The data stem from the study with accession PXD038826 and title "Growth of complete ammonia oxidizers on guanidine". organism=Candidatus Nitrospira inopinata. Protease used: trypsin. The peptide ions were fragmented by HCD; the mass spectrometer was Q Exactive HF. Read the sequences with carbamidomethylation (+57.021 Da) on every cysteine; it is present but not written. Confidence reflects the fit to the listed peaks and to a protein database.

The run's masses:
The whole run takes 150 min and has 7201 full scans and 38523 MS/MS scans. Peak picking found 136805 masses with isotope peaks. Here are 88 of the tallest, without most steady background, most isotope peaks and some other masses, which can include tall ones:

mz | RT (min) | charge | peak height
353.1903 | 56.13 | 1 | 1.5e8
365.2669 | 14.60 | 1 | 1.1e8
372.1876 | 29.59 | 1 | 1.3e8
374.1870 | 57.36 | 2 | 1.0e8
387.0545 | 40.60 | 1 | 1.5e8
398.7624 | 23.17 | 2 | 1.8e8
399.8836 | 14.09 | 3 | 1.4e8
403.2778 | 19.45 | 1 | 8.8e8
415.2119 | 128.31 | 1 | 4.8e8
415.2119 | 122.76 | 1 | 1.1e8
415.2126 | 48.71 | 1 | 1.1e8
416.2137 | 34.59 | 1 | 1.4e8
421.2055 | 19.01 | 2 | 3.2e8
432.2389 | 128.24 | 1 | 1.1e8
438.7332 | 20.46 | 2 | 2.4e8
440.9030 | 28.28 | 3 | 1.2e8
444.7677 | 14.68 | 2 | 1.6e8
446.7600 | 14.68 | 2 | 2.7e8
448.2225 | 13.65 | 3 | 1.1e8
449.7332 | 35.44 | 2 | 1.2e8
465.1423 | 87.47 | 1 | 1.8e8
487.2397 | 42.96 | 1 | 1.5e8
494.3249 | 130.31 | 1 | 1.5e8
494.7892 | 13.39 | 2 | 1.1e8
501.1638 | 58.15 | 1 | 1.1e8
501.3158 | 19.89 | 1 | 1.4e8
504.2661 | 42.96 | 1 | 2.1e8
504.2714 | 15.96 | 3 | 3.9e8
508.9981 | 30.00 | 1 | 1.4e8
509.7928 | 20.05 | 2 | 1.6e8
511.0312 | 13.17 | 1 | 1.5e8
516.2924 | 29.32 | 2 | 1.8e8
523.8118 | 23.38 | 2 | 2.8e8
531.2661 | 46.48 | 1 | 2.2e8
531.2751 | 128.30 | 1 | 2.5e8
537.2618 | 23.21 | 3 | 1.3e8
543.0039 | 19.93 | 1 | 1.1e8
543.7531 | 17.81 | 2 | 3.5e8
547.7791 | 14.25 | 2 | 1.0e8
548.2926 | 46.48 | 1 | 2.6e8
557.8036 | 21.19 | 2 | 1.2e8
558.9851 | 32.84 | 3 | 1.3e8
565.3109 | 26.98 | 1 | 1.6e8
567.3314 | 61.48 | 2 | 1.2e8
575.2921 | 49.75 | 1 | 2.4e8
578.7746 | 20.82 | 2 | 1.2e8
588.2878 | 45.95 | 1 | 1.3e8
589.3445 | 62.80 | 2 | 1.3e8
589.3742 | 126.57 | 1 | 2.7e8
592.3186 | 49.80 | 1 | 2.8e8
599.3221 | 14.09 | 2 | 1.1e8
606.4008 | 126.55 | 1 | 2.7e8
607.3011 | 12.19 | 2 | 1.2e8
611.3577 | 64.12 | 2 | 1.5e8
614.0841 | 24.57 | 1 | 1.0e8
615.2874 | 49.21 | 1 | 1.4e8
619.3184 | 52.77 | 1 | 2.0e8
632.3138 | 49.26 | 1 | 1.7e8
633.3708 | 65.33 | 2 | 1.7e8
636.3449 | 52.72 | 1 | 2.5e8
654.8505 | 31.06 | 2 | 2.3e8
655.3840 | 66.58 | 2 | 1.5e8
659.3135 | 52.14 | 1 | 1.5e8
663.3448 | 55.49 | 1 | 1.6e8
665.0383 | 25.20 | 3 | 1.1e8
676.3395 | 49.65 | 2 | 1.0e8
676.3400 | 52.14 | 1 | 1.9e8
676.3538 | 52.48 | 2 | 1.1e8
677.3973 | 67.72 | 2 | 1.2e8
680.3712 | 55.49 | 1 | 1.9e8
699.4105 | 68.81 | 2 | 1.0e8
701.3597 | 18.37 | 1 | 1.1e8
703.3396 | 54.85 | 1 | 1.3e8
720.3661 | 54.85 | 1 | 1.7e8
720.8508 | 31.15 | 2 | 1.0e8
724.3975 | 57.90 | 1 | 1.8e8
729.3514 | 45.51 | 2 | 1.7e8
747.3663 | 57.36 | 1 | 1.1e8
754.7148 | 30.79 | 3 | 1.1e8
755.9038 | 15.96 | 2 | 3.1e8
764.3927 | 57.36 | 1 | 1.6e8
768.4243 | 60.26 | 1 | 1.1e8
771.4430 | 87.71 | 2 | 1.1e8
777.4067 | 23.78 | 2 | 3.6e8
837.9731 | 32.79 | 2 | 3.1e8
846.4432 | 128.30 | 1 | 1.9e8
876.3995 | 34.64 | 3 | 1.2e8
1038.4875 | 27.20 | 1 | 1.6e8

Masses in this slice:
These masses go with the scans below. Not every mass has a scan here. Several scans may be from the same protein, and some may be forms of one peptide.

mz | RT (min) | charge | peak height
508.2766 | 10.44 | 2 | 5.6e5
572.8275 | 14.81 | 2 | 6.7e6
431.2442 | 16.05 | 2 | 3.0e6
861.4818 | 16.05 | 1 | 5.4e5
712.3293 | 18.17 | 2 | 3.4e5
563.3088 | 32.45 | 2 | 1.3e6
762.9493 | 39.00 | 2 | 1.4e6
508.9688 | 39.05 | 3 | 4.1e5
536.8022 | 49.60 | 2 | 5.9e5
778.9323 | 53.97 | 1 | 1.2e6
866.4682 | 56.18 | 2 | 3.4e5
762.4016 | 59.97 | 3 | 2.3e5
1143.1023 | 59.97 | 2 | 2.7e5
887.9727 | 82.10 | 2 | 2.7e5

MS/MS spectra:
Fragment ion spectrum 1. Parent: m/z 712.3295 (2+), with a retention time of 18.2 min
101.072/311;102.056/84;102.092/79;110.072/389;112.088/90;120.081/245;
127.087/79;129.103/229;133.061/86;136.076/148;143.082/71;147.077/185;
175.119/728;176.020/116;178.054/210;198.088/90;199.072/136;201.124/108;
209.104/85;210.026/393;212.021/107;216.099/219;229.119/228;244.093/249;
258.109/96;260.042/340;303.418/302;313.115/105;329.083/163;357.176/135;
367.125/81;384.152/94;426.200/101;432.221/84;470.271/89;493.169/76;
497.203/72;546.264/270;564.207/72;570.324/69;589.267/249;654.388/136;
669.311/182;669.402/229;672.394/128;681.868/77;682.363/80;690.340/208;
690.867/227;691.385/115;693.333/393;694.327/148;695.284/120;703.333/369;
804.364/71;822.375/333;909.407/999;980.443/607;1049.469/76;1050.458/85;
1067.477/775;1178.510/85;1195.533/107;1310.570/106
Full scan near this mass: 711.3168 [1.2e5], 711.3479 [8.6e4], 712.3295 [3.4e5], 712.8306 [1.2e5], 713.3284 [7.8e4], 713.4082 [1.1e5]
Peptide: IDQSASEFNQER
Assignment confidence: 0.99
Peaks accounted for: 909.41: y7, 1067.48: y9, 175.12: y1, 980.44: y8, 693.33: y5, 822.38: y6, 101.07: imm. Q, 546.26: y4, 244.09: int DQ, 589.27: y10-H2O++, 120.08: imm. F, 229.12: b2, 216.10: int QS, 357.18: b3, 201.12: a2, 1195.53: y10, 1310.57: y11, 426.20: b4-H2O, 258.11: int QE, 112.09: imm. R-NH3, 198.09: int QS-H2O, 1178.51: y10-NH3, 1050.46: y9-NH3, 432.22: y3, 102.06: imm. E, 1049.47: y9-H2O, 804.36: y6-H2O

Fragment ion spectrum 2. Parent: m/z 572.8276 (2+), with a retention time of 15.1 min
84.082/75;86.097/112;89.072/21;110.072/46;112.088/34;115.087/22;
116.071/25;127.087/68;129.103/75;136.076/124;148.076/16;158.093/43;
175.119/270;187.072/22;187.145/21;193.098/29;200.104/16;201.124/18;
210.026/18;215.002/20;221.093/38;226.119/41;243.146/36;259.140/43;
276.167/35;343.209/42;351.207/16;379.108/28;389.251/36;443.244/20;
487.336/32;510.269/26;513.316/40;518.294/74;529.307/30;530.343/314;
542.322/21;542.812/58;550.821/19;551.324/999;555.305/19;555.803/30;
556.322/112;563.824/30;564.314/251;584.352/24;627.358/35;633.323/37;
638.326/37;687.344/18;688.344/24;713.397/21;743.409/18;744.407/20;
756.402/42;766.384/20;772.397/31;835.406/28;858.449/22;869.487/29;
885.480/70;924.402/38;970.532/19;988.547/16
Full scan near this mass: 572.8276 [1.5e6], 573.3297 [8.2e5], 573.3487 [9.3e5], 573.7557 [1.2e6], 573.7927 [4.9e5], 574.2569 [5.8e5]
Peptide: AK[Carbamyl]LRDEITR
Assignment confidence: 0.65
Lower-ranked matches: [Carbamyl]-AKLRDEITR (0.25)
These differ only in where the modification sits.
Peaks accounted for, assuming the first: 175.12: y1, 564.31: prec-NH3++, 556.32: int K[Carbamyl]LRD, 86.10: imm. L/I, 518.29: y4, 885.48: y7-NH3, 259.14: y2-NH3, 158.09: y1-NH3, 756.40: b6, 226.12: b2-NH3, 633.32: y5, 389.25: y3, 243.15: b2, 627.36: b5, 276.17: y2, 112.09: imm. R-NH3, 772.40: y6-NH3, 563.82: prec-H2O++, 869.49: b7, 443.24: y7-NH3++, 970.53: b8

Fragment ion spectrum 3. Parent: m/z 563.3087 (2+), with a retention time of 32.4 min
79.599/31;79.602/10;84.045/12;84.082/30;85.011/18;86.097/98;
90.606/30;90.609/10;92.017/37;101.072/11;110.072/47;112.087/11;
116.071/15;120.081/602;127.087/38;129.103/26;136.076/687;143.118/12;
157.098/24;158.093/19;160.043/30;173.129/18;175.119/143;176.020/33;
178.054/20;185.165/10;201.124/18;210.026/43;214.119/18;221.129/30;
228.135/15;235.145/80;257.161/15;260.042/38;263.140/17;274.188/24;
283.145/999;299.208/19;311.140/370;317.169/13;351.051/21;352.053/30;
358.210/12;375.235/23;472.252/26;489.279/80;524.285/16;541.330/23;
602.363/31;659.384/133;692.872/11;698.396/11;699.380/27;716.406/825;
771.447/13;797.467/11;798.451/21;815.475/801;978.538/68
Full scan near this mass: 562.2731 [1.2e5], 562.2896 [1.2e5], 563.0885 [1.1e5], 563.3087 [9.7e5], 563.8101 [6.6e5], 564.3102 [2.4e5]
Peptide: FYVGGINTVR
Assignment confidence: 0.99
Peaks accounted for: 283.15: a2, 716.41: y7, 815.48: y8, 136.08: imm. Y, 120.08: imm. F, 311.14: b2, 175.12: y1, 659.38: y6, 86.10: imm. L/I, 489.28: y4, 235.15: int YV-CO, 978.54: y9, 602.36: y5, 699.38: y7-NH3, 129.10: int VG-CO, 472.25: y4-NH3, 274.19: y2, 157.10: int VG, 375.24: y3, 798.45: y8-NH3, 158.09: y1-NH3, 214.12: int VGG, 201.12: int TV, 173.13: int TV-CO, 263.14: int YV, 228.14: int IN, 257.16: y2-NH3, 358.21: y3-NH3, 112.09: imm. R-NH3, 797.47: y8-H2O, 698.40: y7-H2O

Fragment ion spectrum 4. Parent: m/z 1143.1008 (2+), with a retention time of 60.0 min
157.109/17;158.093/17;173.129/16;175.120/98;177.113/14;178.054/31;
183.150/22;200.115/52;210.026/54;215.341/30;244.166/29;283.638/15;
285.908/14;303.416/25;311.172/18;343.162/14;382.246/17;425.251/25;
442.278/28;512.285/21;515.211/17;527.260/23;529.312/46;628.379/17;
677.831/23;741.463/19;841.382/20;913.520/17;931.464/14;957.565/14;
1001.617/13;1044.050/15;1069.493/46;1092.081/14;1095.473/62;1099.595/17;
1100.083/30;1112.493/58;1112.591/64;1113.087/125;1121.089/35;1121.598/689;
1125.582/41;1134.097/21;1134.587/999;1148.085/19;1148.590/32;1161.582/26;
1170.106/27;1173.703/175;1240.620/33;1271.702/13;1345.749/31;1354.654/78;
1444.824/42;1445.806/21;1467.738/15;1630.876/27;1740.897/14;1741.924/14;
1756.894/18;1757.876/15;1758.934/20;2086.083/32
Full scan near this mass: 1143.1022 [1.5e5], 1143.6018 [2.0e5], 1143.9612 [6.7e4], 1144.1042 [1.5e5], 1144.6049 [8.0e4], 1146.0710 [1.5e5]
Peptide: [Carbamyl]-RPTEQGEVGDTALFLVSPLGR
Assignment confidence: 0.90
Peaks accounted for: 1134.59: prec-NH3++, 1173.70: y11, 175.12: y1, 1095.47: b10-NH3, 1112.49: b10, 200.12: b1, 529.31: y5, 1444.82: y14, 2086.08: y20, 1345.75: y13, 442.28: y4, 1630.88: y16, 425.25: y4-NH3, 527.26: b4, 1134.10: prec-H2O++, 512.29: y5-NH3, 1758.93: y17, 841.38: b7, 741.46: y7, 1756.89: b16, 157.11: y1-H2O, 158.09: y1-NH3, 628.38: y6, 343.16: int GEVG, 1741.92: y17-NH3, 1271.70: y12-NH3, 1001.62: y9

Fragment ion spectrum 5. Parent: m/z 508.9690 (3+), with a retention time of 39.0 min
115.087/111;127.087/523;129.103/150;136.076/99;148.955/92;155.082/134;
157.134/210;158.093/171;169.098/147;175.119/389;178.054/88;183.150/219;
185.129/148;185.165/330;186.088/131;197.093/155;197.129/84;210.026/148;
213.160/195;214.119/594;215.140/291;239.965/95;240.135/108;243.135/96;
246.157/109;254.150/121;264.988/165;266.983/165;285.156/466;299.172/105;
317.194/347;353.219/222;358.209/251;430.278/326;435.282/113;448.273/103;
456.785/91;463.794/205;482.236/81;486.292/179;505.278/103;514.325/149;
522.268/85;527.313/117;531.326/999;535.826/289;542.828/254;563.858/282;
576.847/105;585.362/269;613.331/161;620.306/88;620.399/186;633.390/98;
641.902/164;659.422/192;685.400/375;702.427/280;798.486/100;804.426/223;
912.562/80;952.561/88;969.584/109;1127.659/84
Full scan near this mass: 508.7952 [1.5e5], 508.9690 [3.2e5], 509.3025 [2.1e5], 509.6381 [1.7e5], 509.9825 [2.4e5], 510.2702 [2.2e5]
Peptide: VNAISAGPIK[Carbamyl]TLAAR
Assignment confidence: 0.90
Peaks accounted for: 531.33: y5, 214.12: b2, 285.16: b3, 175.12: y1, 685.40: y6-NH3, 317.19: y3, 430.28: y4, 702.43: y6, 158.09: y1-NH3, 613.33: b7, 197.09: b2-NH3, 969.58: y9, 246.16: y2, 299.17: int NAI, 448.27: y8-NH3++, 798.49: y7-NH3, 456.79: y8++, 952.56: y9-NH3, 1127.66: y11, 912.56: y8

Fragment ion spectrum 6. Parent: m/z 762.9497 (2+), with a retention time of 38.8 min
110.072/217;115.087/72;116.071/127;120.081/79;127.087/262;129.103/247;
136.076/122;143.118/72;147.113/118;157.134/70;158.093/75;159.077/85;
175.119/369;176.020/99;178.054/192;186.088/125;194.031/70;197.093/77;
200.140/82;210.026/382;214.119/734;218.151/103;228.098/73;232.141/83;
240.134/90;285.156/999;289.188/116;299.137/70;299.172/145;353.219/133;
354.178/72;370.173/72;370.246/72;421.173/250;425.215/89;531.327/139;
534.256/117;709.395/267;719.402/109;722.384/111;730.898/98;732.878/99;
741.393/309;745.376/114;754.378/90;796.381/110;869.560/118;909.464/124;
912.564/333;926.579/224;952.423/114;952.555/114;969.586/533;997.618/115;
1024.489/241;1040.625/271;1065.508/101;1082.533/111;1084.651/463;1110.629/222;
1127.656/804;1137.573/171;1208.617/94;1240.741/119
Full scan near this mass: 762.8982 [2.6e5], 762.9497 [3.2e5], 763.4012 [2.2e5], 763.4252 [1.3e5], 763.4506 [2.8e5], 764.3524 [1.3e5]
Same neutral mass as scan 5, at another charge and at about the same time. Shared peaks include scan 5's b2, b3, y1, y5, y8, y9 and y11.
Peptide: VNAISAGPIK[Carbamyl]TLAAR
Assignment confidence: 0.90
Peaks accounted for: 285.16: b3, 1127.66: y11, 214.12: b2, 969.59: y9, 175.12: y1, 912.56: y8, 1040.63: y10, 1110.63: y11-NH3, 299.17: int NAI, 531.33: y5, 186.09: int NA, 1240.74: y12, 952.56: y9-NH3, 159.08: int SA, 197.09: b2-NH3, 158.09: y1-NH3

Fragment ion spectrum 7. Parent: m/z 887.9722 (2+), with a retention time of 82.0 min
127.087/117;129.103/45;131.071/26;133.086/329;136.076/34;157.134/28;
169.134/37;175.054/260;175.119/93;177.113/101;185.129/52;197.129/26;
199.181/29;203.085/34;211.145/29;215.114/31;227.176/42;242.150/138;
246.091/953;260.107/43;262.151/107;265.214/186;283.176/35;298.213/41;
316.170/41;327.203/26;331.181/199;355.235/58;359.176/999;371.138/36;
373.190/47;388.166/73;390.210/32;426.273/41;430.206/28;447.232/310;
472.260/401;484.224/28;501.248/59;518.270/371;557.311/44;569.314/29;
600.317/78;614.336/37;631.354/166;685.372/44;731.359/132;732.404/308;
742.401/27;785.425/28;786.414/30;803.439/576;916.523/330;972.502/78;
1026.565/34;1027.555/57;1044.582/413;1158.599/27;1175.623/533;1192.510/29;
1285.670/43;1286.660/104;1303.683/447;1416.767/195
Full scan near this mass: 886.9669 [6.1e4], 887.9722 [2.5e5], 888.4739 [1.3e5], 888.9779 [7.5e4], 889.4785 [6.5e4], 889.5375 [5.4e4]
Peptide: [Carbamyl]-MALLQMQIATLAGQSR
Assignment confidence: 0.90
Peaks accounted for: 359.18: b3, 246.09: b2, 803.44: y8, 1175.62: y11, 1303.68: y12, 1044.58: y10, 472.26: b4, 518.27: y5, 916.52: y9, 447.23: y4, 732.40: y7, 175.05: b1, 331.18: a3, 1416.77: y13, 631.35: y6, 242.15: int LQ, 731.36: b6, 262.15: y2, 1286.66: y12-NH3, 175.12: y1, 600.32: b5, 972.50: b8, 388.17: int QMQ, 501.25: y5-NH3, 355.24: int LLQ, 1027.56: y10-NH3, 185.13: int AL, 373.19: int LQM, 1285.67: y12-H2O, 260.11: int QM, 227.18: int LL, 298.21: int ALL, 426.27: int ALLQ, 1026.57: y10-H2O, 390.21: y3, 786.41: y8-NH3, 199.18: int LL-CO, 430.21: y4-NH3, 785.43: y8-H2O, 157.13: int AL-CO, 1158.60: y11-NH3

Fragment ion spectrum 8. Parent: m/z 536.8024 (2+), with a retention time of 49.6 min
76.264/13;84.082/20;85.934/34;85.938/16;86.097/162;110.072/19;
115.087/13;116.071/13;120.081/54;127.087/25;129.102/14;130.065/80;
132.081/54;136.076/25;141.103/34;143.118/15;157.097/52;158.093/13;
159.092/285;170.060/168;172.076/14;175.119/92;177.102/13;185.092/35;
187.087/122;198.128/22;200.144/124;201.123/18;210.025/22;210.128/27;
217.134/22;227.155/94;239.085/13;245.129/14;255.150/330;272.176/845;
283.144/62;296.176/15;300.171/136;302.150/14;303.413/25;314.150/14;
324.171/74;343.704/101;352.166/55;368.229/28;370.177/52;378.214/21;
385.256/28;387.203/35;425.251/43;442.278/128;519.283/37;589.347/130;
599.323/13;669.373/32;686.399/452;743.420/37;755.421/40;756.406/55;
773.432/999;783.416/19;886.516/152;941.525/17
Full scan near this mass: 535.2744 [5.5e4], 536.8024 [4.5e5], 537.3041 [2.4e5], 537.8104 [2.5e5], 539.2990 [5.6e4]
Peptide: WISPFGPLR
Assignment confidence: 0.99
Peaks accounted for: 773.43: y7, 272.18: a2, 686.40: y6, 159.09: imm. W, 86.10: imm. L/I, 886.52: y8, 300.17: b2, 589.35: y5, 442.28: y4, 343.70: y6++, 175.12: y1, 756.41: y7-NH3, 120.08: imm. F, 157.10: int SP-CO, 425.25: y4-NH3, 755.42: y7-H2O, 185.09: int SP, 387.20: b3, 669.37: y6-NH3, 385.26: y3, 368.23: y3-NH3, 217.13: int PF-CO, 378.21: y7-H2O++, 201.12: int IS, 302.15: int PFG, 245.13: int PF, 158.09: y1-NH3

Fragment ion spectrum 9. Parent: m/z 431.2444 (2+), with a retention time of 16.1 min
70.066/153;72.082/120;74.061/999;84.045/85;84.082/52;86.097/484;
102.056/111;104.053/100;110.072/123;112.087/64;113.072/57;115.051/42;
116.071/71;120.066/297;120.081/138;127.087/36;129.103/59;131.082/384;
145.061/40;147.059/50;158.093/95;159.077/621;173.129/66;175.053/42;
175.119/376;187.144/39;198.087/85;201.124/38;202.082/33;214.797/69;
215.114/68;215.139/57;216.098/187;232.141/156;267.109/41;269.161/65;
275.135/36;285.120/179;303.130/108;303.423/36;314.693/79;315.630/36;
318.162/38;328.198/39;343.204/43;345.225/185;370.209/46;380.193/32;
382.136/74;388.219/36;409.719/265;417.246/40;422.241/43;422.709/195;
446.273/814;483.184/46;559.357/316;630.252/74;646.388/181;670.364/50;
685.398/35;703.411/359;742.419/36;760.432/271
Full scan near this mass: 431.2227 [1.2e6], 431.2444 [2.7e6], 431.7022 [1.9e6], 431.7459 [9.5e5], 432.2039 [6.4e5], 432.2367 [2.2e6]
Peptide: TGGSITLGR
Assignment confidence: 0.99
Peaks accounted for: 74.06: a1, 446.27: y4, 159.08: b2, 86.10: imm. L/I, 131.08: a2, 175.12: y1, 703.41: y7, 559.36: y5, 760.43: y8, 216.10: b3, 345.23: y3, 646.39: y6, 285.12: b4-H2O, 232.14: y2, 303.13: b4, 158.09: y1-NH3, 198.09: b3-H2O, 314.69: y6-H2O++, 215.11: y2-NH3, 173.13: int SI-CO, 112.09: imm. R-NH3, 215.14: int IT, 343.20: y7-H2O++, 422.24: prec-H2O++, 115.05: int GG, 145.06: int GS, 328.20: y3-NH3, 187.14: int IT-CO, 201.12: int SI, 742.42: y8-H2O, 275.14: a4, 685.40: y7-H2O, 202.08: int GGS

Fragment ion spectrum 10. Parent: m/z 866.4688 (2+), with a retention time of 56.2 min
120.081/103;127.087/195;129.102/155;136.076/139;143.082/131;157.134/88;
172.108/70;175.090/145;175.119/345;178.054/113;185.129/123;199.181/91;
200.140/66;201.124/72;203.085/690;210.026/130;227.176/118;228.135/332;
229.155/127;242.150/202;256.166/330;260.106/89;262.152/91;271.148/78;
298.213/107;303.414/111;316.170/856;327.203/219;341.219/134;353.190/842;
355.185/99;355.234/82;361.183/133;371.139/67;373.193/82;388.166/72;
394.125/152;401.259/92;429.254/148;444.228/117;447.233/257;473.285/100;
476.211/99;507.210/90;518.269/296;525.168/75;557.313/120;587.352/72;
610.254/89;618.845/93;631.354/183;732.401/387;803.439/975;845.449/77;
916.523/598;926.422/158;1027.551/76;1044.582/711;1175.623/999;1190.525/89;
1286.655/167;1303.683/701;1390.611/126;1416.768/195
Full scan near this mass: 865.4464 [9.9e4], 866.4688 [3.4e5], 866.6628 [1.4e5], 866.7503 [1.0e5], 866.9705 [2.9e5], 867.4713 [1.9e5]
Relative to scan 7, this peptide measures about 43.01 Da lighter. The peaks in common include that scan's y6, y7, y8, y9, y10, y11, y12 and y13. Moved by the same mass: that scan's b2 to 203.09, b3 to 316.17, b4 to 429.25, b5 to 557.31.
Peptide: MALLQMQIATLAGQSR
Assignment confidence: 0.99
Peaks accounted for: 1175.62: y11, 803.44: y8, 316.17: b3, 1044.58: y10, 1303.68: y12, 203.09: b2, 916.52: y9, 732.40: y7, 175.12: y1, 518.27: y5, 447.23: y4, 242.15: int LQ, 1416.77: y13, 631.35: y6, 1286.66: y12-NH3, 429.25: b4, 175.09: a2, 185.13: int AL, 557.31: b5, 227.18: int LL, 444.23: int MQIA, 298.21: int ALL, 401.26: a4, 262.15: y2, 199.18: int LL-CO, 260.11: int QM, 157.13: int AL-CO, 355.23: int LLQ, 373.19: int LQM, 1027.55: y10-NH3, 388.17: int QMQ

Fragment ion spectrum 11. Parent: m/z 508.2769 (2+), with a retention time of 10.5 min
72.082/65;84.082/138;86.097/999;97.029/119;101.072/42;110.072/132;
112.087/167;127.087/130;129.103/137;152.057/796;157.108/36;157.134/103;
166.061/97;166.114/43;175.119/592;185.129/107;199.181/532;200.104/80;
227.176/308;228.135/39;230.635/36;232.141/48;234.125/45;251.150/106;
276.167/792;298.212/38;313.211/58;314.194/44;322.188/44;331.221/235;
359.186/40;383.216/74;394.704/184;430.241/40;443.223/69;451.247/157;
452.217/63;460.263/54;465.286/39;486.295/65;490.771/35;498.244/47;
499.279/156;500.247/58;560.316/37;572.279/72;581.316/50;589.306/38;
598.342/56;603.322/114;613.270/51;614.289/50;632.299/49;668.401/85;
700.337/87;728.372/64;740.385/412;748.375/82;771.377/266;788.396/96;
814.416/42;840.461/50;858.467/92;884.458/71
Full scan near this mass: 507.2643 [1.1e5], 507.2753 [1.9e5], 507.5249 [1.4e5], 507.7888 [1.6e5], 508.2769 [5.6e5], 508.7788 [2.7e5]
Peptide: IHAFRDTR
Assignment confidence: 0.80
Peaks accounted for: 86.10: imm. L/I, 276.17: y2, 175.12: y1, 740.39: b6, 112.09: imm. R-NH3, 451.25: b4-H2O, 110.07: imm. H, 251.15: b2, 748.38: y6-NH3, 884.46: y7-H2O, 443.22: y7-NH3++, 322.19: b3, 157.11: y1-H2O
Probably mixed in: LLAQEERR, charge 2, m/z 507.79; its peaks: 227.18: b2, 298.21: b3, 331.22: y2, 460.26: y3, 589.31: y4, 840.46: b7

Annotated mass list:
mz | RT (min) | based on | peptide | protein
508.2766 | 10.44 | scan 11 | IHAFRDTR (uncertain) | Outer membrane protein assembly factor BamA (A0A0S4KXM9), if the peptide is right
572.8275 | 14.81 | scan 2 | AK[Carbamyl]LRDEITR (site uncertain) | Outer membrane protein assembly factor BamA (A0A0S4KXM9)
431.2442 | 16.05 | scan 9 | TGGSITLGR | Outer membrane protein assembly factor BamA (A0A0S4KXM9)
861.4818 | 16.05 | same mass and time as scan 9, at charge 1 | TGGSITLGR | Outer membrane protein assembly factor BamA (A0A0S4KXM9)
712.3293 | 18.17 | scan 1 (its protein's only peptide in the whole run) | IDQSASEFNQER | Putative Outer membrane efflux protein (A0A0S4KP98) (rests on one peptide)
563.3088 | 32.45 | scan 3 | FYVGGINTVR | Outer membrane protein assembly factor BamA (A0A0S4KXM9)
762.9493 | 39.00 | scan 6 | VNAISAGPIK[Carbamyl]TLAAR | fabI
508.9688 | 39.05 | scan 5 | VNAISAGPIK[Carbamyl]TLAAR | fabI
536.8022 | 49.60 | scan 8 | WISPFGPLR | Outer membrane protein assembly factor BamA (A0A0S4KXM9)
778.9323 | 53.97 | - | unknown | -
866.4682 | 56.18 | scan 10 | MALLQMQIATLAGQSR | Uncharacterized protein (A0A0S4KUA6)
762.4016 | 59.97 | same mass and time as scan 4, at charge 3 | [Carbamyl]-RPTEQGEVGDTALFLVSPLGR | fabI
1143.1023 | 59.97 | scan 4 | [Carbamyl]-RPTEQGEVGDTALFLVSPLGR | fabI
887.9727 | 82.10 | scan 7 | [Carbamyl]-MALLQMQIATLAGQSR | Uncharacterized protein (A0A0S4KUA6)

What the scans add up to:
- Scans 2, 3, 8 and 9: 4 peptides of Outer membrane protein assembly factor BamA (NITINOP_3137, A0A0S4KXM9, Candidatus Nitrospira). These scans cover residues 321-329, 524-532, 657-666 and 738-746 of its 772 residues. Scan 11 may belong here too.
- Scans 4, 5 and 6: 2 peptides of Enoyl-[acyl-carrier-protein] reductase [NADH] (fabI, A0A0S4KR41, Candidatus Nitrospira). These scans cover residues 182-196 and 216-236 of its 259 residues.